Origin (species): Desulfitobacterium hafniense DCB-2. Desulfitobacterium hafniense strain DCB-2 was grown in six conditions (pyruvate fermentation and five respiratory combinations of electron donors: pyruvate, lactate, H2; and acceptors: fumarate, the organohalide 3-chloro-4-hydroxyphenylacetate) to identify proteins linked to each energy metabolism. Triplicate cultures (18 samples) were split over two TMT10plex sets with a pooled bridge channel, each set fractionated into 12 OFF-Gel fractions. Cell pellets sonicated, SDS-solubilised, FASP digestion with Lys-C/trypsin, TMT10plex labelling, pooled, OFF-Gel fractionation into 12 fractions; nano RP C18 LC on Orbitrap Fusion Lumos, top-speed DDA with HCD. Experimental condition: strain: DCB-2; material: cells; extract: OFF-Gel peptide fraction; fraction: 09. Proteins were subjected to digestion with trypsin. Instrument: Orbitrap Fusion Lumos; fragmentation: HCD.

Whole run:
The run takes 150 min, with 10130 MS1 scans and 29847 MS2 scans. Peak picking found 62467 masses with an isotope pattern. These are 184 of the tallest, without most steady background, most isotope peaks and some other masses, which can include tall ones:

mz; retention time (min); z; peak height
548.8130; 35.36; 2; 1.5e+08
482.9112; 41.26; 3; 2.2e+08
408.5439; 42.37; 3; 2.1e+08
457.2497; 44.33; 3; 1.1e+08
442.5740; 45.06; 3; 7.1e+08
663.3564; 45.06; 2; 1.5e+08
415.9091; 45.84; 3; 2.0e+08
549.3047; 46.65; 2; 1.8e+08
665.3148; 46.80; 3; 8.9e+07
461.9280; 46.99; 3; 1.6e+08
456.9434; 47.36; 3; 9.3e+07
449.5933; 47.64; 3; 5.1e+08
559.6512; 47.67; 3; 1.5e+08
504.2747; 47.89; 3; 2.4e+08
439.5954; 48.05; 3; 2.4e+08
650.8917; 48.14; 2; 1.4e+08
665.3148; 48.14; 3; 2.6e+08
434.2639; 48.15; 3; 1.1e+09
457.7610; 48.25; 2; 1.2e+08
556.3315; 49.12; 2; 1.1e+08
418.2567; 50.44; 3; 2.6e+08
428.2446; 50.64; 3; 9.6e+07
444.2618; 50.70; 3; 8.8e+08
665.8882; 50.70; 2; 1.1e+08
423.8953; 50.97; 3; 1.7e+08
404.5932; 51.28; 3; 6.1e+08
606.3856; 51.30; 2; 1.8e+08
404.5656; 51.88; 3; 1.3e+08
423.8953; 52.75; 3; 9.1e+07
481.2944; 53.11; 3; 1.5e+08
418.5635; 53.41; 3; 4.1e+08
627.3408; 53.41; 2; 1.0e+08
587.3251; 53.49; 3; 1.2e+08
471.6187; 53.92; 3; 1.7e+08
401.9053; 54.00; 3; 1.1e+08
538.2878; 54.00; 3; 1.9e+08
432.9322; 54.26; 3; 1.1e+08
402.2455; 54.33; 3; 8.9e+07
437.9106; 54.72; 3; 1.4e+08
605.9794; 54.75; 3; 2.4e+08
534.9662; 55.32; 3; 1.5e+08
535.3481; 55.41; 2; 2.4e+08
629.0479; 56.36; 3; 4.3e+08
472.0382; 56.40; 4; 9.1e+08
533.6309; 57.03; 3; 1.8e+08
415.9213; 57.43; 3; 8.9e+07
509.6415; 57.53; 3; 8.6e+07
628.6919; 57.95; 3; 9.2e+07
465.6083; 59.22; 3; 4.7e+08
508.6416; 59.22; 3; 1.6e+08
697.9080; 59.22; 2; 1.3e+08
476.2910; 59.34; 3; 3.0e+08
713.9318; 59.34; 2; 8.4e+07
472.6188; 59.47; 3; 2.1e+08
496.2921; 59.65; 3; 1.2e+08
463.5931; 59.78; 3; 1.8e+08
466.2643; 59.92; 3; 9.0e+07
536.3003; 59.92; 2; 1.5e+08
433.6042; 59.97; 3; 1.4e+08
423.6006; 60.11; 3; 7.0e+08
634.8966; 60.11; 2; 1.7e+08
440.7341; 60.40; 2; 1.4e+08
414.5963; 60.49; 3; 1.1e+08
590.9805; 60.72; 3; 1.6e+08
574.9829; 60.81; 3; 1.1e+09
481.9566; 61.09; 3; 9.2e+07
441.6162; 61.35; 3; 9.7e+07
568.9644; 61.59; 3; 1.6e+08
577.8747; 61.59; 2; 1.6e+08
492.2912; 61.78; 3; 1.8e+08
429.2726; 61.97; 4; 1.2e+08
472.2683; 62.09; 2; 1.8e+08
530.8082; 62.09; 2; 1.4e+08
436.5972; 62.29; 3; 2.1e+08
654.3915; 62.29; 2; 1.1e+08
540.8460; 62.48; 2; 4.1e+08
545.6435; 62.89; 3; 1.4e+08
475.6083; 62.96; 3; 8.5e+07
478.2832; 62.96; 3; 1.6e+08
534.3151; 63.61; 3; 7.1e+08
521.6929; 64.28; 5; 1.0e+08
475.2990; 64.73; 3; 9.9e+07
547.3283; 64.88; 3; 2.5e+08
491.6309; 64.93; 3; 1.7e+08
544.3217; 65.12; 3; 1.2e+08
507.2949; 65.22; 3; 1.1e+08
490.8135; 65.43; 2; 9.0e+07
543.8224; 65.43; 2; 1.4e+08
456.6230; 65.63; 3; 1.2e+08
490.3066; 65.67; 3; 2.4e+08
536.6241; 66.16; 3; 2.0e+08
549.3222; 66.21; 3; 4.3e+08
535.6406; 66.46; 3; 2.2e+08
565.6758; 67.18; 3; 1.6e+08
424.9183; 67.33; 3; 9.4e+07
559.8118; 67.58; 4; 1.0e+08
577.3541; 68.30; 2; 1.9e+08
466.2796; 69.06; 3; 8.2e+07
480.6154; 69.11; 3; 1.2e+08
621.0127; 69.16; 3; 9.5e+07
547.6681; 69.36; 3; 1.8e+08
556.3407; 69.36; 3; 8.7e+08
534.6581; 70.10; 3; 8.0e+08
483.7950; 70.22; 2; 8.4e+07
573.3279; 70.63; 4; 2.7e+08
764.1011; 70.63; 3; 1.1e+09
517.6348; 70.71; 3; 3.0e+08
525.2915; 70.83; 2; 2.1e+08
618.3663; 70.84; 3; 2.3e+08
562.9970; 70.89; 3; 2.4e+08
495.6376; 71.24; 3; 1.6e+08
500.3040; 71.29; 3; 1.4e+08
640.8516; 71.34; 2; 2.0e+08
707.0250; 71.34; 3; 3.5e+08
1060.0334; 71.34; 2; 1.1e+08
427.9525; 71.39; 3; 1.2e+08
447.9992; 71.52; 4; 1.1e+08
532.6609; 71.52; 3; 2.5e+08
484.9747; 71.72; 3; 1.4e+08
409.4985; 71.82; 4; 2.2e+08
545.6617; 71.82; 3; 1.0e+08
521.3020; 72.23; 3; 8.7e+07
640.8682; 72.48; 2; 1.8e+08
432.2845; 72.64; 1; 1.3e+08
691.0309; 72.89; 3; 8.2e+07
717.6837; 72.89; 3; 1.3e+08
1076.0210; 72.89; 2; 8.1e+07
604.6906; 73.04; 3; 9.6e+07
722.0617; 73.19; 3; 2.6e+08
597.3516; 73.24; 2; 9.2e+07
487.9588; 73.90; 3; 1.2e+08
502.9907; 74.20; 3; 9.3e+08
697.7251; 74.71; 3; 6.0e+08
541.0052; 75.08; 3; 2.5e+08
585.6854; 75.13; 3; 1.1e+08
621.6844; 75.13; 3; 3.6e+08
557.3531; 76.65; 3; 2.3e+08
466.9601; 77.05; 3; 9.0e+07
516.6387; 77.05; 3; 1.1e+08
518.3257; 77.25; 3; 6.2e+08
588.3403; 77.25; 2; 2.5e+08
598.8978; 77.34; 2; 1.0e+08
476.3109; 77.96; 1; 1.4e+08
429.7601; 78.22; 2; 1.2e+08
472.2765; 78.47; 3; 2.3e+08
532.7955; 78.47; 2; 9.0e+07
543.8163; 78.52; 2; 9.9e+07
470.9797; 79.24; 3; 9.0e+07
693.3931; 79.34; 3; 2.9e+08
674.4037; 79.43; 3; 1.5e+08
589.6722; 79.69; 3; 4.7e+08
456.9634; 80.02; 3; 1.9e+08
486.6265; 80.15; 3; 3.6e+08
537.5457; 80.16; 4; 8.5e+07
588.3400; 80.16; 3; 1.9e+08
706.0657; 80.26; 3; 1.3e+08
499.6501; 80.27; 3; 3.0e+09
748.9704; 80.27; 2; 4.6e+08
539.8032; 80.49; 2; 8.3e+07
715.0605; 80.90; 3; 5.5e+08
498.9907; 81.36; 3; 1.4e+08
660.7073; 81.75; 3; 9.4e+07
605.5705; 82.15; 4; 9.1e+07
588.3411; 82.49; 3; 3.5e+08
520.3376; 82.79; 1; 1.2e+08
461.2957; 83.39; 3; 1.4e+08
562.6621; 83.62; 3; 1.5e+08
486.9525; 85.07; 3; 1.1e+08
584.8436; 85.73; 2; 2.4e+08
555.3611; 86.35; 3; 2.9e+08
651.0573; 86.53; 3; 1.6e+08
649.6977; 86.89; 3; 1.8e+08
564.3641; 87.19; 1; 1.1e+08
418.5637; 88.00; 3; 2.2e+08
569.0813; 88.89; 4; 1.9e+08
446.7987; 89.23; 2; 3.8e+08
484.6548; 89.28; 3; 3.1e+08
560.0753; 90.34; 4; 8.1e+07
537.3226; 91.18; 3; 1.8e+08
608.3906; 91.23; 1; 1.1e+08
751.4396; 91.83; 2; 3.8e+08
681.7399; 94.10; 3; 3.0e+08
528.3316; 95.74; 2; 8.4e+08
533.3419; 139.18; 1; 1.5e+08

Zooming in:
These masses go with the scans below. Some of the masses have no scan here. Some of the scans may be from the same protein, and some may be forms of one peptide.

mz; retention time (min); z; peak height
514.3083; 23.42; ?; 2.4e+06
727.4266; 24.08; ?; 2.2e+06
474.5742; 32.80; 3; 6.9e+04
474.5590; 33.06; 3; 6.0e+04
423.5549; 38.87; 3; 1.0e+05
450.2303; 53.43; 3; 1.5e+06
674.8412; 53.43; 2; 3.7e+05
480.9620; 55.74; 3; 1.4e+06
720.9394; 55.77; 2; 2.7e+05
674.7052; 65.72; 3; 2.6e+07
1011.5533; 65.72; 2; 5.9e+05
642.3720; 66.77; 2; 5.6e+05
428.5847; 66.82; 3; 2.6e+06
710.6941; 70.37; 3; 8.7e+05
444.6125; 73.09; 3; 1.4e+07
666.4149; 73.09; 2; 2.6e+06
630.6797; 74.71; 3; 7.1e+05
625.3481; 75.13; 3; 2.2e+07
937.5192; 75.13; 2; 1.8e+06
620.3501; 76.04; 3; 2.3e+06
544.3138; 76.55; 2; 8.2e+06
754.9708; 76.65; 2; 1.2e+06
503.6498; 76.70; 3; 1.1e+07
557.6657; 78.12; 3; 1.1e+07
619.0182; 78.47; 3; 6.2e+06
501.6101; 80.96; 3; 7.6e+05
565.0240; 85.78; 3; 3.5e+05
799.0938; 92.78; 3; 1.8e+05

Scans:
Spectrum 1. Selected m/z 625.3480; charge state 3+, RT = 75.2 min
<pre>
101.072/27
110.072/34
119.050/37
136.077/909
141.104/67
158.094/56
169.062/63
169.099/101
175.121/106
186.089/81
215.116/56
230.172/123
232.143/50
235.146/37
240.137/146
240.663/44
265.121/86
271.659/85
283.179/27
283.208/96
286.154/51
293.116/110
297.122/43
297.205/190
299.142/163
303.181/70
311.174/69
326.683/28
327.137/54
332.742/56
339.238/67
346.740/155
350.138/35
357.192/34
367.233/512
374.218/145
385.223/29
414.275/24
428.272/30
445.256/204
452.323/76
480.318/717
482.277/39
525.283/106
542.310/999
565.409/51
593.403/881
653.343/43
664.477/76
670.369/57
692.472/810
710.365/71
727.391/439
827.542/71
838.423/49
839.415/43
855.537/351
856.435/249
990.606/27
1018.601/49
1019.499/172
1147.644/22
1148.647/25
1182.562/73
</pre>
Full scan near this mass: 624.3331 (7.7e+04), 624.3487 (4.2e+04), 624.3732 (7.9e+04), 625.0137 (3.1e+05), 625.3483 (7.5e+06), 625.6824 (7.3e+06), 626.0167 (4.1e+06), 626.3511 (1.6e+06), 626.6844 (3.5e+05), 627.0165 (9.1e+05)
Peaks accounted for: {"y6": 542.310, "immonium Y": 136.077, "b3": 593.403, "b4": 692.472, "b2": 480.318, "b1": 367.233, "y8": 727.391, "b5": 855.537, "y9": 856.435, "y5": 445.256, "b3++": 297.205, "y10": 1019.499, "int. YY-CO": 299.142, "b4++": 346.740, "int. PAA": 240.137, "y4": 374.218, "whole tag": 230.172, "int. YE": 293.116, "y1": 175.121, "y6-NH3": 525.283, "int. PA": 169.099, "int. YE-CO": 265.121, "y6++": 271.659, "int. GQ": 186.089, "a4": 664.477, "a2": 452.323, "y11": 1182.562, "a5": 827.542, "y8-NH3": 710.365, "y3": 303.181, "int. PAAA": 311.174, "int. PA-CO": 141.104, "a1": 339.238, "y7": 670.369, "y1-NH3": 158.094, "y2-NH3": 215.116, "int. YY": 327.137, "y3-NH3": 286.154, "a3": 565.409, "y2": 232.143, "y9-H2O": 838.423, "b6": 1018.601, "b2++": 240.663, "y9-NH3": 839.415, "y7-NH3": 653.343, "int. YEG": 350.138, "immonium H": 110.072, "y4-NH3": 357.192, "b5++": 428.272, "a6": 990.606, "immonium Q": 101.072, "b7 iso1": 1148.647, "b7": 1147.644}
Best candidate: (+229.16)-HILVYYEGQPAAAGR
How sure: very strong
From: GCN5-related N-acetyltransferase (Dhaf_3245, B8G1L1)

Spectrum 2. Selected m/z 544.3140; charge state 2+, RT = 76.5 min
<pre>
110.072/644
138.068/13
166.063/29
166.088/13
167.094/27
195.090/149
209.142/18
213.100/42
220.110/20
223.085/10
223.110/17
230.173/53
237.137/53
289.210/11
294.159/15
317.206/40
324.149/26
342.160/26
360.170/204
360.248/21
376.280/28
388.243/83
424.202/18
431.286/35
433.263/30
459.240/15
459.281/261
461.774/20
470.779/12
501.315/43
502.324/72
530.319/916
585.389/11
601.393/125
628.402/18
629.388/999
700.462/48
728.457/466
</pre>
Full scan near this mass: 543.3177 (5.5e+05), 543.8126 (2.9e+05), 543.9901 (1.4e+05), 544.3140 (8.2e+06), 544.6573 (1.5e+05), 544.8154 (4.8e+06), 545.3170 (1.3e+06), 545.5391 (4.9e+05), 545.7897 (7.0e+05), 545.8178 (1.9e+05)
Peaks accounted for: {"b5": 629.388, "b4": 530.319, "immonium H": 110.072, "b6": 728.457, "b3": 459.281, "y3": 360.170, "int. HG": 195.090, "a5": 601.393, "b2": 388.243, "a4": 502.324, "int. VH": 237.137, "whole tag": 230.173, "a6": 700.462, "b1": 317.206, "a3": 431.286, "b7++": 433.263, "int. HG-CO": 167.094, "y3-H2O": 342.160, "a2": 360.248, "b8++": 461.774, "int. VH-CO": 209.142, "y2": 223.110, "y4": 459.240, "int. VHG": 294.159, "y1": 166.088, "a1": 289.210}
Best candidate: (+229.16)-SAAAVVHGF
How sure: very strong
From: Cobyrinate a,c-diamide synthase (cbiA, Q24Q43)

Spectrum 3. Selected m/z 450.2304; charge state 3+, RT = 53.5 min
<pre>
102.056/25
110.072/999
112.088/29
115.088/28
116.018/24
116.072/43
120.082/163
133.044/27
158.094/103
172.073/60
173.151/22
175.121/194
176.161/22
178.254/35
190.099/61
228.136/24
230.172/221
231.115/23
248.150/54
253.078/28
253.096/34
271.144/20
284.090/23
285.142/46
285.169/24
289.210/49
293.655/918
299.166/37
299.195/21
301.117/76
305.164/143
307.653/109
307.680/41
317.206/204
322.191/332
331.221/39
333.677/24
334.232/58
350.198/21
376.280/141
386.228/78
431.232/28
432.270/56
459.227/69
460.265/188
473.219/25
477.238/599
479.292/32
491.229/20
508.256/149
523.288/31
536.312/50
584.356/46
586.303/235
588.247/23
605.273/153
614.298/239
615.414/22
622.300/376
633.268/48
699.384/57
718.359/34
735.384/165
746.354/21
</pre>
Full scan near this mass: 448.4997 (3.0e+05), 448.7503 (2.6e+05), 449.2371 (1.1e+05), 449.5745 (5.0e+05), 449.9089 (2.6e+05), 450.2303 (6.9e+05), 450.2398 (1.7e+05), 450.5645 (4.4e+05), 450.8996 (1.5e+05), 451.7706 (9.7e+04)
Peaks accounted for: {"immonium H": 110.072, "b2": 477.238, "y5": 622.300, "y2": 322.191, "b3": 614.298, "a3": 586.303, "whole tag": 230.172, "b1": 317.206, "y1": 175.121, "y6": 735.384, "immonium F": 120.082, "y5-NH3": 605.273, "y4": 508.256, "y2-NH3": 305.164, "b3++": 307.653, "y1-NH3": 158.094, "int. NGE": 301.117, "b2-H2O": 459.227, "int. NG": 172.073, "a1": 289.210, "y6-NH3": 718.359, "immonium R-NH3": 112.088, "immonium C(cam)": 133.044, "immonium E": 102.056, "int. LN": 228.136, "y4-NH3": 491.229}
Best candidate: (+229.16)-SC(+57.02)HLNGEFR
How sure: very strong
From: REase associating with pPIWI RE domain-containing protein (Dhaf_0645, B8FVS4)

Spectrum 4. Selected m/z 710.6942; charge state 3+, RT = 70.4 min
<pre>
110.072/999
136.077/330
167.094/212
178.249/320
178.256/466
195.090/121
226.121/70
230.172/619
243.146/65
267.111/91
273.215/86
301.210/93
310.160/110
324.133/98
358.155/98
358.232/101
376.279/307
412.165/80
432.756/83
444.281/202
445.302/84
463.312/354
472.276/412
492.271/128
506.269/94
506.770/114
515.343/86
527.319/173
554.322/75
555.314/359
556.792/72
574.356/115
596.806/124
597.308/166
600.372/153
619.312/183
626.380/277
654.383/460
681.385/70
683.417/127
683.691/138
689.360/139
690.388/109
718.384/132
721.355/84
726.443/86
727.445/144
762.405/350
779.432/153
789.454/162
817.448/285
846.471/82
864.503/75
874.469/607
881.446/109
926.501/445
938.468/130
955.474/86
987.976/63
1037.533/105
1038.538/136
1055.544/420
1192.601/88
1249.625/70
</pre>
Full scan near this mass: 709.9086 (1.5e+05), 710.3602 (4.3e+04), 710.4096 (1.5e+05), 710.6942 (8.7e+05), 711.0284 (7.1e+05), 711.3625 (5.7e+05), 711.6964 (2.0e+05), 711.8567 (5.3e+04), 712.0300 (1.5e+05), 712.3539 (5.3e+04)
Peaks accounted for: {"immonium H": 110.072, "whole tag": 230.172, "b7-CH4SO": 874.469, "b5-CH4SO": 654.383, "y5": 926.501, "y6": 1055.544, "b3": 472.276, "b4-CH4SO": 555.314, "y2": 463.312, "y4-NH3": 762.405, "immonium Y": 136.077, "y1": 376.279, "b6-CH4SO": 817.448, "y3": 626.380, "int. GH-CO": 167.094, "a3": 444.281, "b4": 619.312, "y7++ iso1": 597.308, "y4": 779.432, "precursor-CH4SO+++": 689.360, "y6-H2O iso1": 1038.538, "b5": 718.384, "b7": 938.468, "y7++": 596.806, "int. GH": 195.090, "a5": 690.388, "b6": 881.446, "y6-H2O": 1037.533, "b2": 358.232, "int. GHE": 324.133, "int. YGH": 358.155, "b1": 301.210, "int. HE": 267.111, "y7": 1192.601, "a1": 273.215, "y2-H2O": 445.302, "y8": 1249.625}
Best candidate: (+229.16)-AGNM(+15.99)VYGHEFH(+15.99)YSK(+229.16)
How sure: strong
From: Cobyrinate a,c-diamide synthase (cbiA, Q24Q43)

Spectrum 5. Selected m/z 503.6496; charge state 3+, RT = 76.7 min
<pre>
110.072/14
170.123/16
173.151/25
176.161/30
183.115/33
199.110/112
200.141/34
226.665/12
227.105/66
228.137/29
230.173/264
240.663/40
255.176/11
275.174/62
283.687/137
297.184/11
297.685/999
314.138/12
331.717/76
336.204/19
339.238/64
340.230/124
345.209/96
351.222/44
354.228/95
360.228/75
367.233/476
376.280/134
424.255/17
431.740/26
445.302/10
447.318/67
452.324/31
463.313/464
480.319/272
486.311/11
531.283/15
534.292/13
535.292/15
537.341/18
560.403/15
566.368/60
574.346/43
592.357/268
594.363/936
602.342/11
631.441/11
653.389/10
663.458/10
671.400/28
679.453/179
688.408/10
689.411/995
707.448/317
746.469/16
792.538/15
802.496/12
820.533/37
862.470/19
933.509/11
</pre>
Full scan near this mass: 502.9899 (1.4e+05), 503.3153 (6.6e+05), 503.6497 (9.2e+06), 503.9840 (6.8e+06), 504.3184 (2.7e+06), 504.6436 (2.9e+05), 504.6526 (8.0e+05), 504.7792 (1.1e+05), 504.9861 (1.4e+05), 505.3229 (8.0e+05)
Peaks accounted for: {"b3++": 297.685, "y4": 689.411, "b3": 594.363, "b1": 367.233, "y2": 463.313, "b4": 707.448, "b2": 480.319, "y3": 592.357, "whole tag": 230.173, "a4": 679.453, "y1": 376.280, "int. PE-CO": 199.110, "y4++": 345.209, "b4++": 354.228, "int. PE": 227.105, "a1": 339.238, "a3": 566.368, "y3-H2O": 574.346, "b2++": 240.663, "b5": 820.533, "int. IN-CO": 200.141, "a2": 452.324, "int. IN": 228.137, "y4-H2O": 671.400, "y4-H2O++": 336.204, "a5": 792.538, "immonium H": 110.072, "y5": 802.496, "int. PES": 314.138, "y2-H2O": 445.302}
Best candidate: (+229.16)-HINIIPESK(+229.16)
How sure: very strong
From: REase associating with pPIWI RE domain-containing protein (Dhaf_0645, B8FVS4)

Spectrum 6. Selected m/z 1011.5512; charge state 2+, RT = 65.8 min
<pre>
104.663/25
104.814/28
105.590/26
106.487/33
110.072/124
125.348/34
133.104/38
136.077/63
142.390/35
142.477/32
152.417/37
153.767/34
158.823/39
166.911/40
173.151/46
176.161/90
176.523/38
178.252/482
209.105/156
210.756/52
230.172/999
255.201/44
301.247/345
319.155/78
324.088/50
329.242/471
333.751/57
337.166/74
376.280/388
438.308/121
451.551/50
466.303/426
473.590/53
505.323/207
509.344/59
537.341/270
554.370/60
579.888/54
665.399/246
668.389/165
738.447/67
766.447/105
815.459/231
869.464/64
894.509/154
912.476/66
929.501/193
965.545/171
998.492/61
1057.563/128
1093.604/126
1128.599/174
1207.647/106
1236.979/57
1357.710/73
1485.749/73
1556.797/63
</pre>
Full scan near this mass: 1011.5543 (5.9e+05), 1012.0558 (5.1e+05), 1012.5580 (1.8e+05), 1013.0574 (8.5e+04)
Peaks accounted for: {"whole tag": 230.172, "b1": 329.242, "b2": 466.303, "y1": 376.280, "a1": 301.247, "b3": 537.341, "b4": 665.399, "y4": 815.459, "y2": 505.323, "y5": 929.501, "y7": 1128.599, "b7": 965.545, "y3": 668.389, "int. HA": 209.105, "b6": 894.509, "y6": 1057.563, "b8": 1093.604, "immonium H": 110.072, "a2": 438.308, "b9": 1207.647, "b5": 766.447, "int. HAQ": 337.166, "y9": 1357.710, "y5-NH3": 912.476, "immonium Y": 136.077, "y11": 1556.797, "a3": 509.344}
Best candidate: (+229.16)-VHAQTQAQNFYEK(+229.16)
How sure: very strong
From: GCN5-related N-acetyltransferase (Dhaf_3245, B8G1L1)

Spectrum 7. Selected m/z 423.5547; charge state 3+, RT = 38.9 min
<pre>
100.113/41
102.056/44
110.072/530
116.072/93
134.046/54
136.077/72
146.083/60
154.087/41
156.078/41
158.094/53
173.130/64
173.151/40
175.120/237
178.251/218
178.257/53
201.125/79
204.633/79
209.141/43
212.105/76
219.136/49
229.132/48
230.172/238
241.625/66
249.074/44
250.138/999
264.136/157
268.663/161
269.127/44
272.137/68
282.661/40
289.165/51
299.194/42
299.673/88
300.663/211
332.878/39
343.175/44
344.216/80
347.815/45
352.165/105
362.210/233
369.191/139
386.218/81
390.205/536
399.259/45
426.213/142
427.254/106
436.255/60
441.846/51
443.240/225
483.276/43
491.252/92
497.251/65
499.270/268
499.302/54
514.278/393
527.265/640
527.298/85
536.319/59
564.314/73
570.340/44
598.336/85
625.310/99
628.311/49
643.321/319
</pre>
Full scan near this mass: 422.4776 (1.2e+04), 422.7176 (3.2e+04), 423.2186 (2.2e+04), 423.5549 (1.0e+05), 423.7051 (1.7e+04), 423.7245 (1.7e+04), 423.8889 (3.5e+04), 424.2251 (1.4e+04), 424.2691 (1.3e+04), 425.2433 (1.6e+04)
Peaks accounted for: {"b2": 527.265, "b1": 390.205, "immonium H": 110.072, "y5": 514.278, "y6": 643.321, "a2": 499.270, "whole tag": 230.172, "y1": 175.120, "a1": 362.210, "y4": 443.240, "b2++": 264.136, "y4-NH3": 426.213, "y3-NH3": 369.191, "y6-H2O": 625.310, "a3": 598.336, "y3": 386.218, "int. PN": 212.105, "y2-NH3": 272.137, "y5-NH3": 497.251, "y1-NH3": 158.094, "y2": 289.165, "int. GPN": 269.127, "immonium E": 102.056}
Best candidate: (+229.16)-C(+57.02)HVEAGPNR
How sure: very strong
From: Radical SAM domain protein (Dhaf_3861, B8FS89)

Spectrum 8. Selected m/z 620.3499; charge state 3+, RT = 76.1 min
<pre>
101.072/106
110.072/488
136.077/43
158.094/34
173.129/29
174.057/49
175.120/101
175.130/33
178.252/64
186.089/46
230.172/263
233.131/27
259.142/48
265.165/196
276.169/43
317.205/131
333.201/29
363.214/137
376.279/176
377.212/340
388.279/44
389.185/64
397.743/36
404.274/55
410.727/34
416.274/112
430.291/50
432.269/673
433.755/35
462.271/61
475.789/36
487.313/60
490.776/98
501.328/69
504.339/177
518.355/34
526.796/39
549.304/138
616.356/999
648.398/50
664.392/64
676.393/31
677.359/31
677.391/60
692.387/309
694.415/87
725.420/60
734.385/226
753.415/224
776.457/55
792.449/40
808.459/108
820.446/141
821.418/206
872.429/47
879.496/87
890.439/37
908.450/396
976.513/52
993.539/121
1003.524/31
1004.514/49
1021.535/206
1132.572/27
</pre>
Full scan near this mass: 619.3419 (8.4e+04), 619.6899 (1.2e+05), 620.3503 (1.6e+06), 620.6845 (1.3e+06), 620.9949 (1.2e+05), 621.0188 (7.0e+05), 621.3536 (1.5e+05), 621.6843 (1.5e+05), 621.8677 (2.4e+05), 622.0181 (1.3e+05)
Peaks accounted for: {"b4": 616.356, "immonium H": 110.072, "b5++": 377.212, "whole tag": 230.172, "b5": 753.415, "y2": 504.339, "y1": 376.279, "b1": 317.205, "y6": 993.539, "y4": 808.459, "immonium Q": 101.072, "b7++": 490.776, "y5": 879.496, "y3": 694.415, "b3": 501.328, "y3-NH3": 677.391, "a5": 725.420, "y2-NH3": 487.313, "y6-NH3": 976.513, "b2": 430.291, "int. NA": 186.089, "b6++": 433.755, "int. NA-CO": 158.094}
Best candidate: (+229.16)-SLADHINANW(+3.99)QK(+229.16)
How sure: strong
From: REase associating with pPIWI RE domain-containing protein (Dhaf_0645, B8FVS4)

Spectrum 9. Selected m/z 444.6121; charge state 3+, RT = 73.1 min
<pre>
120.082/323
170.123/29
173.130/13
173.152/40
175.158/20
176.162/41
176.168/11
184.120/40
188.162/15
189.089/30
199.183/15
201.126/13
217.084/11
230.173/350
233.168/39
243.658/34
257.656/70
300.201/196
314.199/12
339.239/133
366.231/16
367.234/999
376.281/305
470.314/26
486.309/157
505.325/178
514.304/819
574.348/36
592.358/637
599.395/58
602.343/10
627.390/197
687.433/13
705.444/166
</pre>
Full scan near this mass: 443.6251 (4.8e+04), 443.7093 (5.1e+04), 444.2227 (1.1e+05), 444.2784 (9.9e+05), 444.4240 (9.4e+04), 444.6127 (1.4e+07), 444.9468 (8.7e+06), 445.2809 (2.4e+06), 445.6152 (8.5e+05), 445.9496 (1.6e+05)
Peaks accounted for: {"b1": 367.234, "b2": 514.304, "y3": 592.358, "whole tag": 230.173, "immonium F": 120.082, "y1": 376.281, "b3": 627.390, "y2": 505.325, "y4": 705.444, "a2": 486.309, "a1": 339.239, "b2++": 257.656, "a3": 599.395, "b1++": 184.120, "y3-H2O": 574.348, "int. SE-CO": 189.089, "int. IS-CO": 173.130, "int. IS": 201.126, "y4-H2O": 687.433, "b3++": 314.199, "int. SE": 217.084}
Best candidate: (+229.16)-HFIISEK(+229.16)
How sure: very strong
From: Prokaryotic membrane lipoprotein lipid attachment site profile (Dhaf_2543, B8FUF6)

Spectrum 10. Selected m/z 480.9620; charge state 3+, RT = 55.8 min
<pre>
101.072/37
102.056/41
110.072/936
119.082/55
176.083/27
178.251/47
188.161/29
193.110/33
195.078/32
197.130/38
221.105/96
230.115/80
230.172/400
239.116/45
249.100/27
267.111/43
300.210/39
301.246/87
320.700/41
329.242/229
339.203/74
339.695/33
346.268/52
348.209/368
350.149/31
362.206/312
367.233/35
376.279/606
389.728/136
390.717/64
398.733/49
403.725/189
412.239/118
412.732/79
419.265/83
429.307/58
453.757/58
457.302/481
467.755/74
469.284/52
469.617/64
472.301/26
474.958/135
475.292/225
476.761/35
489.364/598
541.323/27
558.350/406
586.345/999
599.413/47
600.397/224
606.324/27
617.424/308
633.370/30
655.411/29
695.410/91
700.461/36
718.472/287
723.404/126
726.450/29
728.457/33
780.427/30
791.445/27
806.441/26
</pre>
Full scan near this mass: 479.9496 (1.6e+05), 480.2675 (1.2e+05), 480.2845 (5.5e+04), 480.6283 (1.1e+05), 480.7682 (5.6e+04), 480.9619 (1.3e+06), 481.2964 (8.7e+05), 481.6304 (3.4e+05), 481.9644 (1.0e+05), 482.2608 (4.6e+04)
Peaks accounted for: {"b3": 586.345, "immonium H": 110.072, "y1": 376.279, "y2": 489.364, "b2": 457.302, "a3": 558.350, "whole tag": 230.172, "b4++": 362.206, "y3": 617.424, "y4": 718.472, "b1": 329.242, "precursor-H2O+++ iso1": 475.292, "y3-NH3": 600.397, "b5-H2O++": 403.725, "precursor-H2O+++": 474.958, "b4": 723.404, "int. HT-H2O": 221.105, "a4": 695.410, "a1": 301.246, "y5-H2O++": 419.265, "int. TQ": 230.115, "b5++": 412.732, "b6-H2O++": 467.755, "a2": 429.307, "y3-H2O": 599.413, "int. HT": 239.116, "int. EH": 267.111, "immonium E": 102.056, "immonium Q": 101.072, "y4-H2O": 700.461, "b6++": 476.761, "int. EH-H2O": 249.100, "b5-H2O": 806.441}
Best candidate: (+229.16)-VQEHTQLK(+229.16)
How sure: very strong
From: Transcriptional regulator, LysR family (Dhaf_0810, B8FWY7)

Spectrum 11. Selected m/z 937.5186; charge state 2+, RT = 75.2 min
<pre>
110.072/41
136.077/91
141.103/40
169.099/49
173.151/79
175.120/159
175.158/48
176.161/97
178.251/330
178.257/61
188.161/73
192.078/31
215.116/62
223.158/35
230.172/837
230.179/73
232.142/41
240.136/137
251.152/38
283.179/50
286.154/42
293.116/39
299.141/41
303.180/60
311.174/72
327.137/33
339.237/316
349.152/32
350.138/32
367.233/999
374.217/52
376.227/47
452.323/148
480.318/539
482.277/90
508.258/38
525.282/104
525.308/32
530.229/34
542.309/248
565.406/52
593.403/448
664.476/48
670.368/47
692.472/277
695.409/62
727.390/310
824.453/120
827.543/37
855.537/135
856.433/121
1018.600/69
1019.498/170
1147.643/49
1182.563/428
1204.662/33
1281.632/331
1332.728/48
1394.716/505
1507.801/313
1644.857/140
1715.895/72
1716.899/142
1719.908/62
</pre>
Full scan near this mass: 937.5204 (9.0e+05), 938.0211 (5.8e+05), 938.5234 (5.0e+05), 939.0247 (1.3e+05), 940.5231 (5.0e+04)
The same neutral mass as scan 1, at another charge and at about the same time. Shared peaks include that scan's y3, y4, y6, y7, y8, y9, y10 and y11.
Peaks accounted for: {"b1": 367.233, "whole tag": 230.172, "b2": 480.318, "y13": 1394.716, "b3": 593.403, "y11": 1182.563, "y12": 1281.632, "a1": 339.237, "y14": 1507.801, "y8": 727.390, "b4": 692.472, "y6": 542.309, "y10": 1019.498, "y1": 175.120, "a2": 452.323, "int. PAA": 240.136, "b5": 855.537, "y9": 856.433, "y6-NH3": 525.282, "immonium Y": 136.077, "int. PAAA": 311.174, "b6": 1018.600, "y2-NH3": 215.116, "y3": 303.180, "a3": 565.406, "y4": 374.217, "b7": 1147.643, "int. PA": 169.099, "a4": 664.476, "b9": 1332.728, "y7": 670.368, "int. LVY": 376.227, "y3-NH3": 286.154, "int. YY-CO": 299.141, "immonium H": 110.072, "y2": 232.142, "int. PA-CO": 141.103, "int. YE": 293.116, "a5": 827.543, "int. YY": 327.137, "b8": 1204.662, "int. YEG": 350.138}
Best candidate: (+229.16)-HILVYYEGQPAAAGR
How sure: very strong
From: GCN5-related N-acetyltransferase (Dhaf_3245, B8G1L1)

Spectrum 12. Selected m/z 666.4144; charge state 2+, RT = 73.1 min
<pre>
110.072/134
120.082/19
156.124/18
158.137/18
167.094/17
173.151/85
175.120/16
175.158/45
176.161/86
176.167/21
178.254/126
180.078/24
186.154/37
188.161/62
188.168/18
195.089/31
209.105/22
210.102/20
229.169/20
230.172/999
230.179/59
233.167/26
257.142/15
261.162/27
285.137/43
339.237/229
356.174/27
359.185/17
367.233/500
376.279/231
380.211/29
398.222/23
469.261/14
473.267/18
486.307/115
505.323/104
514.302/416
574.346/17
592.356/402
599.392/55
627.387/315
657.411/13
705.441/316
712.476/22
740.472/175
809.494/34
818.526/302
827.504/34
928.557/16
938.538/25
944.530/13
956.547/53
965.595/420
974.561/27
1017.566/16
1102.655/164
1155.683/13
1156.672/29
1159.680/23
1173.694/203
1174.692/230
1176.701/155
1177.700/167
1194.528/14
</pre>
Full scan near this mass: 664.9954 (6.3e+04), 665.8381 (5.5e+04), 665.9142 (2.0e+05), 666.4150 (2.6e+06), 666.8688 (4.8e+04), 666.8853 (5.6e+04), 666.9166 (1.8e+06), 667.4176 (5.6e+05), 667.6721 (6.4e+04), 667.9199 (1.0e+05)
Same neutral mass as scan 9, in a different charge state and at about the same time. Shared peaks include that scan's b1, b2, b3, y1, y2, y3 and y4.
Peaks accounted for: {"whole tag": 230.172, "b1": 367.233, "y6": 965.595, "b2": 514.302, "y3": 592.356, "y4": 705.441, "b3": 627.387, "y5": 818.526, "y1": 376.279, "a1": 339.237, "b4": 740.472, "immonium H": 110.072, "a2": 486.307, "y2": 505.323, "a3": 599.392, "b6": 956.547, "b5": 827.504, "b5-H2O": 809.494, "int. FI": 261.162, "int. FI-CO": 233.167, "b6-H2O": 938.538, "a4": 712.476, "immonium F": 120.082, "y3-H2O": 574.346, "a6": 928.557, "precursor-H2O++": 657.411}
Best candidate: (+229.16)-HFIISEK(+229.16)
How sure: very strong
From: Prokaryotic membrane lipoprotein lipid attachment site profile (Dhaf_2543, B8FUF6)

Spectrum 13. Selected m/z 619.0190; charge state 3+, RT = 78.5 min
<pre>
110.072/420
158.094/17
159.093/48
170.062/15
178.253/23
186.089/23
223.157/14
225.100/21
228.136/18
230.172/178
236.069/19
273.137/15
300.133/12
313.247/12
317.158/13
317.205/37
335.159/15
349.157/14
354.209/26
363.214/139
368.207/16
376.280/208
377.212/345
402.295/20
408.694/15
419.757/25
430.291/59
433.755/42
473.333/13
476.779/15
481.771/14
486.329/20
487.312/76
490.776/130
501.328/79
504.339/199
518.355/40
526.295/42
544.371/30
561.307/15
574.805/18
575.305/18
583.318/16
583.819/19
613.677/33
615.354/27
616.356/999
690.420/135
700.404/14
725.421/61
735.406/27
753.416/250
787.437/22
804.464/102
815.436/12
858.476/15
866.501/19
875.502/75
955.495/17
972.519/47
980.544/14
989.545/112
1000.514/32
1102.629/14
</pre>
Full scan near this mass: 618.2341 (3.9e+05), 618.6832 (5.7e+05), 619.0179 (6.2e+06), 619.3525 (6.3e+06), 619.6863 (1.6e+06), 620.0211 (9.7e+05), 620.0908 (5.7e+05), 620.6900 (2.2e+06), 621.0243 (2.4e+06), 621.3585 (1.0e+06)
Relative to scan 8, this peptide measures about 3.99 Da lighter. The peaks in common include scan 8's b3, b4, b5, b5++, b6++, b7++, y1 and y2. Moved by the same mass: that scan's y3 to 690.420, y4 to 804.464, y5 to 875.502, y6 to 989.545.
Peaks accounted for: {"b4": 616.356, "immonium H": 110.072, "b5++": 377.212, "b5": 753.416, "y1": 376.280, "y2": 504.339, "whole tag": 230.172, "y3": 690.420, "b7++": 490.776, "y6": 989.545, "y4": 804.464, "b3": 501.328, "y2-NH3": 487.312, "y5": 875.502, "a5": 725.421, "b2": 430.291, "immonium W": 159.093, "y6-NH3": 972.519, "b6++": 433.755, "b8++": 526.295, "b1": 317.205, "b5-H2O": 735.406, "int. NA": 186.089, "y4-NH3": 787.437, "y2-H2O": 486.329, "a2": 402.295, "b6": 866.501, "b9++ iso1": 583.819, "int. IN": 228.136, "b9-NH3++ iso1": 575.305, "b9-NH3++": 574.805, "int. NA-CO": 158.094, "b9++": 583.318, "b5-H2O++": 368.207, "y5-NH3": 858.476, "y7": 1102.629, "b7-H2O++": 481.771, "b7": 980.544, "a3": 473.333, "int. NAN": 300.133}
Best candidate: (+229.16)-SLADHINANWQK(+229.16)
How sure: very strong
From: REase associating with pPIWI RE domain-containing protein (Dhaf_0645, B8FVS4)

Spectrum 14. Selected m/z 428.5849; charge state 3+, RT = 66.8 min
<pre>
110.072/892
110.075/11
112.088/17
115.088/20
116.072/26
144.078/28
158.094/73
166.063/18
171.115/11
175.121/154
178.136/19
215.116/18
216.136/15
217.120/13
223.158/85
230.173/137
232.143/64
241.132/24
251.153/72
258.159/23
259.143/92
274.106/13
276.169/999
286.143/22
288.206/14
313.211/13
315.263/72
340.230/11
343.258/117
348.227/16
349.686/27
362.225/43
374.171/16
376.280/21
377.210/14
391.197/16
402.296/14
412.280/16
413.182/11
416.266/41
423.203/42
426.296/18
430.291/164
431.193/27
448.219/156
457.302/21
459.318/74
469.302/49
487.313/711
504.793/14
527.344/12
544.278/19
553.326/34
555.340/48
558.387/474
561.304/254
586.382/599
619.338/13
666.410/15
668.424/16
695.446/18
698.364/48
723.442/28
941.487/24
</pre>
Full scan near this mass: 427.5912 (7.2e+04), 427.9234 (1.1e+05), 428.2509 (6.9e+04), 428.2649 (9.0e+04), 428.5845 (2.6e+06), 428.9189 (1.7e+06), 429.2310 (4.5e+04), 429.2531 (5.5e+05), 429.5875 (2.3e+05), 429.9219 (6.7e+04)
Peaks accounted for: {"y2": 276.169, "immonium H": 110.072, "b3": 487.313, "b4": 586.382, "a4": 558.387, "y5": 561.304, "b2": 430.291, "y4": 448.219, "y1": 175.121, "whole tag": 230.173, "b1": 343.258, "y2-NH3": 259.143, "int. HL-CO": 223.158, "a3": 459.318, "y1-NH3": 158.094, "a1": 315.263, "int. HL": 251.153, "b3-H2O": 469.302, "y6": 698.364, "b5++": 362.225, "int. HLGD": 423.203, "b5": 723.442, "y6++": 349.686, "y4-NH3": 431.193, "y9": 941.487, "y2-H2O": 258.159, "int. LGD": 286.143, "y5-NH3": 544.278, "a5": 695.446, "immonium R-NH3": 112.088, "y3-NH3": 374.171, "b2-H2O": 412.280, "y3": 391.197, "a2": 402.296, "b8++": 504.793, "int. GDT": 274.106, "int. LG": 171.115}
Best candidate: (+229.16)-ISGVHLGDTR
How sure: very strong
From: Prokaryotic membrane lipoprotein lipid attachment site profile (Dhaf_2543, B8FUF6)

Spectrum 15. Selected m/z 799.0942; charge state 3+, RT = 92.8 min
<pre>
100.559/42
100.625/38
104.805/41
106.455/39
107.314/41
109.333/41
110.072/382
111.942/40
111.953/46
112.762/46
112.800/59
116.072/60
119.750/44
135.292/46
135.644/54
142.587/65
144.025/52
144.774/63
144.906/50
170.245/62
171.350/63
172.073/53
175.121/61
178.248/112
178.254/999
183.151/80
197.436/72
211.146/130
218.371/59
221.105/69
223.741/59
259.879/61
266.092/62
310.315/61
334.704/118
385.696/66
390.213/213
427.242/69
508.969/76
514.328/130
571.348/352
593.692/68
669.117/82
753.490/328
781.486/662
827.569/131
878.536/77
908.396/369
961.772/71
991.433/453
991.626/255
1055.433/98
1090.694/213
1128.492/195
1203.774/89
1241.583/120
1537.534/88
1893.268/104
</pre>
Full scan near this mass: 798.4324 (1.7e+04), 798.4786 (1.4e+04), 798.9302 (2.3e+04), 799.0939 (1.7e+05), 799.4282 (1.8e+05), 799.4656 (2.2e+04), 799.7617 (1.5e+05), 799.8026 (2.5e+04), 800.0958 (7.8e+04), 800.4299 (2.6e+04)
Peaks accounted for: {"b6": 781.486, "y9-CH4SO": 991.433, "immonium H": 110.072, "y8": 908.396, "b4": 571.348, "a6": 753.490, "b8": 991.626, "y3": 390.213, "b9": 1090.694, "y10-CH4SO": 1128.492, "b3": 514.328, "y11-CH4SO": 1241.583, "y9": 1055.433, "b10": 1203.774, "b7": 878.536, "y1": 175.121}
Best candidate: (+229.16)-GLNGPLPLVLHM(+15.99)GSC(+57.02)VDNTR
How sure: very strong
From: Carbon monoxide dehydrogenase (Dhaf_3792, B8FRP8)

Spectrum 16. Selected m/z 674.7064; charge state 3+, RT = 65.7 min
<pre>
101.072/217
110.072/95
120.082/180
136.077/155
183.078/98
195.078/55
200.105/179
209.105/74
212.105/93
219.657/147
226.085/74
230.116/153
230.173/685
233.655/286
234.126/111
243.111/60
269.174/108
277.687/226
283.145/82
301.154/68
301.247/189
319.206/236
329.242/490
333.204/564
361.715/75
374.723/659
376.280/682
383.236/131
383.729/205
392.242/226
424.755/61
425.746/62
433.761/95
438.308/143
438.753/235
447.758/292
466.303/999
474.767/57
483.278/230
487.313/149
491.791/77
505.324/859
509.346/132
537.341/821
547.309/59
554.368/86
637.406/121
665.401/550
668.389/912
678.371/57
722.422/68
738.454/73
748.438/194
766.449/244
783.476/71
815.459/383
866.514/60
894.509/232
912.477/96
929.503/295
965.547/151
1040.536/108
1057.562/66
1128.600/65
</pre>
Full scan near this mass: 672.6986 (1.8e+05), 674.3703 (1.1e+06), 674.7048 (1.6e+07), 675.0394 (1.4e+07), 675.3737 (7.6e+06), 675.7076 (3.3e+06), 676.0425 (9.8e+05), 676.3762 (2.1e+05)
The same neutral mass as scan 6, at another charge and at about the same time. The peaks in common include that scan's b7, y1, y2, y3, y4, y5, y6 and y7.
Peaks accounted for: {"b2": 466.303, "y3": 668.389, "y2": 505.324, "b3": 537.341, "whole tag": 230.173, "y1": 376.280, "b5-H2O++": 374.723, "b4++": 333.204, "b4": 665.401, "b1": 329.242, "y4": 815.459, "y5": 929.503, "b6++": 447.758, "b2++": 233.655, "b5": 766.449, "b6-H2O++": 438.753, "b6": 894.509, "b7++": 483.278, "immonium Q": 101.072, "b5++": 383.729, "b5-H2O": 748.438, "a1": 301.247, "immonium F": 120.082, "int. AQ": 200.105, "immonium Y": 136.077, "int. QT": 230.116, "b7": 965.547, "y2-H2O": 487.313, "a2": 438.308, "a3": 509.346, "a4": 637.406, "b3++": 269.174, "y6-NH3": 1040.536, "y5-NH3": 912.477, "immonium H": 110.072, "int. QT-H2O": 212.105, "int. AQT-H2O": 283.145, "int. HA": 209.105, "a5": 738.454, "int. AQT": 301.154, "y6": 1057.562, "y7": 1128.600, "a6": 866.514, "int. QN": 243.111, "b8++": 547.309, "b7-NH3++": 474.767}
Best candidate: (+229.16)-VHAQTQAQNFYEK(+229.16)
How sure: very strong
From: GCN5-related N-acetyltransferase (Dhaf_3245, B8G1L1)

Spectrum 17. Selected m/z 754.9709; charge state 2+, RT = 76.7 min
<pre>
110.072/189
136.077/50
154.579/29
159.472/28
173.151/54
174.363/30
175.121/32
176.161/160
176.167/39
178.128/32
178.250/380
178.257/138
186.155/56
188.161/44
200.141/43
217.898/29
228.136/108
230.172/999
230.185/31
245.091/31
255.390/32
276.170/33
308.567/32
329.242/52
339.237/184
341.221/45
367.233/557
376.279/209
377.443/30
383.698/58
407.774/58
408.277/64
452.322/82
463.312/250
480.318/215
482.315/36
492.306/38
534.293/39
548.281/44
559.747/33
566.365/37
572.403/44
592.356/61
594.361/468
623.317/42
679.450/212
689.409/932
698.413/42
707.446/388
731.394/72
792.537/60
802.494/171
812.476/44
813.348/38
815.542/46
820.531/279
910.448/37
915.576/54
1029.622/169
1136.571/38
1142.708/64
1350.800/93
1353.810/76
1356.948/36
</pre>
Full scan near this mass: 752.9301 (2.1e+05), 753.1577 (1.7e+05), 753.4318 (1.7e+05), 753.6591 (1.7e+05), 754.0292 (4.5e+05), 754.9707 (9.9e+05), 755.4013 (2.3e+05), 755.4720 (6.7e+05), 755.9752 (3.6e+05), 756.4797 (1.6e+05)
Same neutral mass as scan 5, at another charge and at about the same time. Shared peaks include scan 5's b3, b4, b5, y1, y2, y3, y4 and y5.
Peaks accounted for: {"whole tag": 230.172, "y4": 689.409, "b1": 367.233, "b3": 594.361, "b4": 707.446, "b5": 820.531, "y2": 463.312, "b2": 480.318, "a4": 679.450, "y1": 376.279, "immonium H": 110.072, "a1": 339.237, "y5": 802.494, "y7": 1029.622, "int. IN": 228.136, "a2": 452.322, "y8": 1142.708, "y3": 592.356, "a5": 792.537, "y6": 915.576, "int. INI": 341.221, "int. IN-CO": 200.141, "a3": 566.365}
Best candidate: (+229.16)-HINIIPESK(+229.16)
How sure: very strong
From: REase associating with pPIWI RE domain-containing protein (Dhaf_0645, B8FVS4)

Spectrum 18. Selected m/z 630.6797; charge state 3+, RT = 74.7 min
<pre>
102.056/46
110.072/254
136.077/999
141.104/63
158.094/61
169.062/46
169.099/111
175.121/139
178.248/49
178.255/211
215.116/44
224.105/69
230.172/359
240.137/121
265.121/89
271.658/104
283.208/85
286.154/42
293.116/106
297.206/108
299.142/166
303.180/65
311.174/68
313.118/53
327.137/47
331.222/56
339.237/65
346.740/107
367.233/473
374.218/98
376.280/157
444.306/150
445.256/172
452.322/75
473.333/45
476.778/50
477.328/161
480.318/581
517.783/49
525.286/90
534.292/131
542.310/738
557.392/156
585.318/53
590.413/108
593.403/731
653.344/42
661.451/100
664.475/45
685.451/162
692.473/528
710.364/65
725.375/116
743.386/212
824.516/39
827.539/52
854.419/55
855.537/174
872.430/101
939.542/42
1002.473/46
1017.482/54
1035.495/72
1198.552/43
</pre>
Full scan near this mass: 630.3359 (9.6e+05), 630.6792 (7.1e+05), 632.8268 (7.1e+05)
Peaks accounted for: no ion series assigned
Best candidate: unidentified

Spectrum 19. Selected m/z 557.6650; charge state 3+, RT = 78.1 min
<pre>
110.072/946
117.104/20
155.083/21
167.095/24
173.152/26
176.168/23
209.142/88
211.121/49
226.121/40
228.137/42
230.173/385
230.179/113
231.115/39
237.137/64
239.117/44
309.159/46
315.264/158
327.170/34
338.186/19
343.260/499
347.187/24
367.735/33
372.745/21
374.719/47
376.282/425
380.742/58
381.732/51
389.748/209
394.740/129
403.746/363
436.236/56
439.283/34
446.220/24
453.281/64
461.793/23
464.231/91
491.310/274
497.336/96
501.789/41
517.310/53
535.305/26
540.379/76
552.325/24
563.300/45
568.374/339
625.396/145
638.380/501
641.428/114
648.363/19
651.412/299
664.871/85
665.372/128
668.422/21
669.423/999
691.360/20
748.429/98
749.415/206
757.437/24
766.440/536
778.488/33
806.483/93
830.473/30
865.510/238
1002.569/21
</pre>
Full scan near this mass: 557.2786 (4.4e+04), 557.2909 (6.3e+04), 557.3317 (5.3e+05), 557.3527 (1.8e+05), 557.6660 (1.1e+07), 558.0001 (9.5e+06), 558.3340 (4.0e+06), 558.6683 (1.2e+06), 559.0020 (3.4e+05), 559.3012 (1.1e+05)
Peaks accounted for: {"b5": 669.423, "immonium H": 110.072, "y4": 766.440, "y3": 638.380, "b1": 343.260, "y1": 376.282, "whole tag": 230.173, "b6++": 403.746, "b4": 568.374, "b5-H2O": 651.412, "y2": 491.310, "y5": 865.510, "y4-NH3": 749.415, "a1": 315.264, "b6-H2O++": 394.740, "y10++ iso1": 665.372, "a5": 641.428, "y4-H2O": 748.429, "b3": 497.336, "b6": 806.483, "int. PGATH": 464.231, "int. HV-CO": 209.142, "y10++": 664.871, "a4": 540.379, "int. HV": 237.137, "b7++": 453.281, "b8++": 517.310, "int. TH-CO": 211.121, "y4-H2O++": 374.719, "int. PGATHV": 563.300, "int. TH": 239.117, "int. VQ": 228.137, "y6++": 501.789, "int. PGA": 226.121, "int. PGAT": 327.170, "a6": 778.488, "int. PG": 155.083, "y6": 1002.569, "int. THV": 338.186, "b10++": 648.363}
Best candidate: (+229.16)-IPGATHVQFDK(+229.16)
How sure: very strong
From: Carbon monoxide dehydrogenase (Dhaf_3792, B8FRP8)

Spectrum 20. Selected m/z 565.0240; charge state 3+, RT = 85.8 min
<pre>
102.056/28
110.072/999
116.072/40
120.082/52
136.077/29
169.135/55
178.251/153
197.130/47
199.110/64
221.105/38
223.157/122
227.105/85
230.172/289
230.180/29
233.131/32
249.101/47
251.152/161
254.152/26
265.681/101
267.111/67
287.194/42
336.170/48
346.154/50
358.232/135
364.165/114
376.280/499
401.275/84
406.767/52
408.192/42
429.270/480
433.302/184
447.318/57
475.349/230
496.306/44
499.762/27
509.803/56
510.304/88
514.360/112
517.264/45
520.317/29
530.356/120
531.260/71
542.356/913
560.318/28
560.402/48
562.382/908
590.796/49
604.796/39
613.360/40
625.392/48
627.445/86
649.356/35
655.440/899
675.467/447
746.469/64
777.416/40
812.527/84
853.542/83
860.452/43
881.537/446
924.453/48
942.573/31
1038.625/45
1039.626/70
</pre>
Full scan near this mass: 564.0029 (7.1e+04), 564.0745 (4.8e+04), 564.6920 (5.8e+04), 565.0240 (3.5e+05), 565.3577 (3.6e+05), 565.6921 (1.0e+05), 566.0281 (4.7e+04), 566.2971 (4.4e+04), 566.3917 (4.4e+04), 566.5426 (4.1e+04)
Peaks accounted for: {"immonium H": 110.072, "b4": 542.356, "y3": 562.382, "b5": 655.440, "y1": 376.280, "b3": 429.270, "y4": 675.467, "b7": 881.537, "whole tag": 230.172, "y2": 475.349, "int. HL": 251.152, "b2": 358.232, "int. HL-CO": 223.157, "int. PEH": 364.165, "a4": 514.360, "a5": 627.445, "int. PE": 227.105, "a3": 401.275, "y5": 812.527, "a7": 853.542, "int. EH": 267.111, "int. PE-CO": 199.110, "b8++": 509.803, "y5++": 406.767, "int. PEH-H2O": 346.154, "int. EH-H2O": 249.101, "y7": 1038.625, "b1": 287.194, "immonium E": 102.056}
Best candidate: (+229.16)-GAALLPEHLSVK(+229.16)
How sure: very strong
From: Sigma54 specific transcriptional regulator, Fis family (Dhaf_2983, B8FYT3)

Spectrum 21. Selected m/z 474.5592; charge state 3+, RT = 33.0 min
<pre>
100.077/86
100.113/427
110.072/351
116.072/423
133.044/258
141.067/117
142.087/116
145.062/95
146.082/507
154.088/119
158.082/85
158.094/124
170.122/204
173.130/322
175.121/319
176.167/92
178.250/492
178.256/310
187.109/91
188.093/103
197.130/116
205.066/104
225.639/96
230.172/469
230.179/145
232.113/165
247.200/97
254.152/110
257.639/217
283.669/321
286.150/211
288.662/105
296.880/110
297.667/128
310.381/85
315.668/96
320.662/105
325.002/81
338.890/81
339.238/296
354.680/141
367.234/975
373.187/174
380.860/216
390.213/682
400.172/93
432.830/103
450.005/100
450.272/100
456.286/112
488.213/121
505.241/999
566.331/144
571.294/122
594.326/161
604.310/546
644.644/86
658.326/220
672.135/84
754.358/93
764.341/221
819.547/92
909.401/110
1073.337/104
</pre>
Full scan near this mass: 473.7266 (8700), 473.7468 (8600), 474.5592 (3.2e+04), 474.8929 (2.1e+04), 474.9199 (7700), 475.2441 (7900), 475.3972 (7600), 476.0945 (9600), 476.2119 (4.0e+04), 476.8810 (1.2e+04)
Peaks accounted for: {"y4": 505.241, "b1": 367.234, "y3": 390.213, "y5": 604.310, "whole tag": 230.172, "immonium H": 110.072, "y1": 175.121, "a1": 339.238, "immonium C(cam)": 133.044, "y6": 764.341, "b4": 658.326, "b2++": 257.639, "b3++": 286.150, "y3-NH3": 373.187, "b4-CH4SO": 594.326, "y1-NH3": 158.094, "b3": 571.294, "y4-NH3": 488.213, "b4-H2O++": 320.662, "int. M(+15.99)G": 205.066, "b2-CH4SO": 450.272, "int. GS": 145.062, "b5-CH4SO": 754.358}
Best candidate: (+229.16)-HM(+15.99)GSC(+57.02)VDNTR
How sure: very strong
From: Carbon monoxide dehydrogenase (Dhaf_3792, B8FRP8)

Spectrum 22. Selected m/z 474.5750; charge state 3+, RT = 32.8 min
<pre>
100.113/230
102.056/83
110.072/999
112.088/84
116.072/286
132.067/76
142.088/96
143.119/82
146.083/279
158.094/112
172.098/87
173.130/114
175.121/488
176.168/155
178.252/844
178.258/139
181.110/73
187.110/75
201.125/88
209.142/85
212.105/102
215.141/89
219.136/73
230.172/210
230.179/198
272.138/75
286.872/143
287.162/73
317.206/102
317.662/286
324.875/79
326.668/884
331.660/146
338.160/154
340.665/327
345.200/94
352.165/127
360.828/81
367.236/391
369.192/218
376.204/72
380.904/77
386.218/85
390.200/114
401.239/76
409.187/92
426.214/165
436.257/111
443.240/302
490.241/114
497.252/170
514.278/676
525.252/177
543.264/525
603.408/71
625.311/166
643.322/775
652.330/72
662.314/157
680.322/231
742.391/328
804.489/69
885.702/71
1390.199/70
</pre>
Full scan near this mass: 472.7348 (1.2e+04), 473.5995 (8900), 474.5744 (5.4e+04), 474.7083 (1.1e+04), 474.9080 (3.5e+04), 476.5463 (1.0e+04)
Against scan 7, this peptide measures about 153.06 Da heavier. The peaks in common include that scan's y1, y3, y4, y5 and y6. Shifted by that mass, divided by the ion's charge: that scan's b2 to 680.322 (b3 here), b2++ to 340.665 (b3++ here).
Peaks accounted for: {"immonium H": 110.072, "y6": 643.322, "y5": 514.278, "y1": 175.121, "b1": 367.236, "y7": 742.391, "b3++": 340.665, "y4": 443.240, "b3": 680.322, "y3-NH3": 369.192, "whole tag": 230.172, "y5-NH3": 497.252, "y6-H2O": 625.311, "y4-NH3": 426.214, "b3-H2O": 662.314, "b3-H2O++": 331.660, "b4++": 390.200, "b6++": 490.241, "y1-NH3": 158.094, "int. PN": 212.105, "y3": 386.218, "immonium R-NH3": 112.088, "immonium E": 102.056, "y2-NH3": 272.138, "a3": 652.330}
Best candidate: (+229.16)-HC(+57.02)H(+15.99)VEAGPNR
How sure: moderate
Not ruled out: (+229.16)-H(+15.99)C(+57.02)HVEAGPNR - very weak
From: Radical SAM domain protein (Dhaf_3861, B8FS89), if the peptide is right

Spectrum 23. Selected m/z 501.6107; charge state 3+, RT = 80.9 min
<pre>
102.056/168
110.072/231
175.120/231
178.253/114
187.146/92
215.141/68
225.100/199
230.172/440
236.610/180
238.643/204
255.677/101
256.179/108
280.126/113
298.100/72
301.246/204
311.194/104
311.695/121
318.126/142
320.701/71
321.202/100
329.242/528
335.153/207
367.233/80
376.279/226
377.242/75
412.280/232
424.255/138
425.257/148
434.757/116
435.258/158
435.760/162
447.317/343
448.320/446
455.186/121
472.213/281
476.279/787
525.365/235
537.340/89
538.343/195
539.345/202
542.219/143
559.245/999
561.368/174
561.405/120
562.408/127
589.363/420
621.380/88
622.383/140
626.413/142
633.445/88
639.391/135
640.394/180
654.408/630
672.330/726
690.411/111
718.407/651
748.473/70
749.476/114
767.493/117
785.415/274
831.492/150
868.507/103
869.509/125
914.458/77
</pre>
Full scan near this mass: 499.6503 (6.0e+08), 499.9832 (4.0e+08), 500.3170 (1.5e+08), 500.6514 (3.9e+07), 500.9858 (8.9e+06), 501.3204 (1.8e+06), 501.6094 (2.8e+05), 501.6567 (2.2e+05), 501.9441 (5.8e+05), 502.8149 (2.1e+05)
Peaks accounted for: {"y4": 559.245, "b2": 476.279, "y5": 672.330, "b4": 718.407, "b4-CH4SO": 654.408, "b1": 329.242, "whole tag": 230.172, "b3": 589.363, "y3": 472.213, "y6": 785.415, "b3-CH4SO": 525.365, "b2-CH4SO": 412.280, "y1": 175.120, "immonium H": 110.072, "y2": 335.153, "a1": 301.246, "int. SH": 225.100, "y3++": 236.610, "a3": 561.368, "immonium E": 102.056, "b5": 831.492, "y4-NH3": 542.219, "y2-NH3": 318.126, "y3-NH3": 455.186, "b5-CH4SO": 767.493, "y4++": 280.126, "a4": 690.411, "y7": 914.458, "int. HC(+57.02)": 298.100}
Best candidate: (+229.16)-VM(+15.99)LEILSHC(+57.02)R
How sure: very strong
From: REase associating with pPIWI RE domain-containing protein (Dhaf_0645, B8FVS4)

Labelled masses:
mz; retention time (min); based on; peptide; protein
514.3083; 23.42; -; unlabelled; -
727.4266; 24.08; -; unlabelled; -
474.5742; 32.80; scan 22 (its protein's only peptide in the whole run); (+229.16)-HC(+57.02)H(+15.99)VEAGPNR (uncertain); Radical SAM domain protein (B8FS89), if the peptide is right (rests on one peptide)
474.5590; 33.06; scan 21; (+229.16)-HM(+15.99)GSC(+57.02)VDNTR; Carbon monoxide dehydrogenase (B8FRP8)
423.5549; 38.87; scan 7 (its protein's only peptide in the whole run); (+229.16)-C(+57.02)HVEAGPNR; Radical SAM domain protein (B8FS89) (rests on one peptide)
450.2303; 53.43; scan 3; (+229.16)-SC(+57.02)HLNGEFR; REase associating with pPIWI RE domain-containing protein (B8FVS4)
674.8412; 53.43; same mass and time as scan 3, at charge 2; (+229.16)-SC(+57.02)HLNGEFR; REase associating with pPIWI RE domain-containing protein (B8FVS4)
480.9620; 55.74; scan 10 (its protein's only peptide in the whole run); (+229.16)-VQEHTQLK(+229.16); Transcriptional regulator, LysR family (B8FWY7) (rests on one peptide)
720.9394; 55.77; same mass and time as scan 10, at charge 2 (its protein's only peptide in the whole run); (+229.16)-VQEHTQLK(+229.16); Transcriptional regulator, LysR family (B8FWY7) (rests on one peptide)
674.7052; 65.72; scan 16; (+229.16)-VHAQTQAQNFYEK(+229.16); GCN5-related N-acetyltransferase (B8G1L1)
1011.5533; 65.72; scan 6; (+229.16)-VHAQTQAQNFYEK(+229.16); GCN5-related N-acetyltransferase (B8G1L1)
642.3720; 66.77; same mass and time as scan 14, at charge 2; (+229.16)-ISGVHLGDTR; Prokaryotic membrane lipoprotein lipid attachment site profile (B8FUF6)
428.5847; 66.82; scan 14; (+229.16)-ISGVHLGDTR; Prokaryotic membrane lipoprotein lipid attachment site profile (B8FUF6)
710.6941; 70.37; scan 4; (+229.16)-AGNM(+15.99)VYGHEFH(+15.99)YSK(+229.16); cbiA
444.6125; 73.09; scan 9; (+229.16)-HFIISEK(+229.16); Prokaryotic membrane lipoprotein lipid attachment site profile (B8FUF6)
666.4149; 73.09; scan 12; (+229.16)-HFIISEK(+229.16); Prokaryotic membrane lipoprotein lipid attachment site profile (B8FUF6)
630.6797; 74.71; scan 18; unlabelled; -
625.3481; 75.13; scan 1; (+229.16)-HILVYYEGQPAAAGR; GCN5-related N-acetyltransferase (B8G1L1)
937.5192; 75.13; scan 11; (+229.16)-HILVYYEGQPAAAGR; GCN5-related N-acetyltransferase (B8G1L1)
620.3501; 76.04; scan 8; (+229.16)-SLADHINANW(+3.99)QK(+229.16); REase associating with pPIWI RE domain-containing protein (B8FVS4)
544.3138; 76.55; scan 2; (+229.16)-SAAAVVHGF; cbiA
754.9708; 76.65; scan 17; (+229.16)-HINIIPESK(+229.16); REase associating with pPIWI RE domain-containing protein (B8FVS4)
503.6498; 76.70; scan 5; (+229.16)-HINIIPESK(+229.16); REase associating with pPIWI RE domain-containing protein (B8FVS4)
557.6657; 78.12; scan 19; (+229.16)-IPGATHVQFDK(+229.16); Carbon monoxide dehydrogenase (B8FRP8)
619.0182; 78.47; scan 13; (+229.16)-SLADHINANWQK(+229.16); REase associating with pPIWI RE domain-containing protein (B8FVS4)
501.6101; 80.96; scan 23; (+229.16)-VM(+15.99)LEILSHC(+57.02)R; REase associating with pPIWI RE domain-containing protein (B8FVS4)
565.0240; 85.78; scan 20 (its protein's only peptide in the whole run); (+229.16)-GAALLPEHLSVK(+229.16); Sigma54 specific transcriptional regulator, Fis family (B8FYT3) (rests on one peptide)
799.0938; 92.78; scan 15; (+229.16)-GLNGPLPLVLHM(+15.99)GSC(+57.02)VDNTR; Carbon monoxide dehydrogenase (B8FRP8)

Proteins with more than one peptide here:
- Scans 1, 6, 11 and 16: 2 peptides of GCN5-related N-acetyltransferase (Dhaf_3245, B8G1L1). These scans cover residues 46-60 and 106-118 of its 142 residues.
- Scans 2 and 4: 2 peptides of Cobyrinate a,c-diamide synthase (cbiA, Q24Q43). These scans cover residues 133-141 and 418-431 of its 491 residues.
- Scans 3, 5, 8, 13, 17 and 23: 4 peptides of REase associating with pPIWI RE domain-containing protein (Dhaf_0645, B8FVS4). These scans cover residues 108-117, 203-211, 288-299 and 334-342 of its 354 residues.
- Scans 9, 12 and 14: 2 peptides of Prokaryotic membrane lipoprotein lipid attachment site profile (Dhaf_2543, B8FUF6). These scans cover residues 130-136 and 245-254 of its 392 residues.
- Scans 15, 19 and 21: 3 peptides of Carbon monoxide dehydrogenase (Dhaf_3792, B8FRP8). These scans cover residues 359-369 and 513-532 of its 635 residues.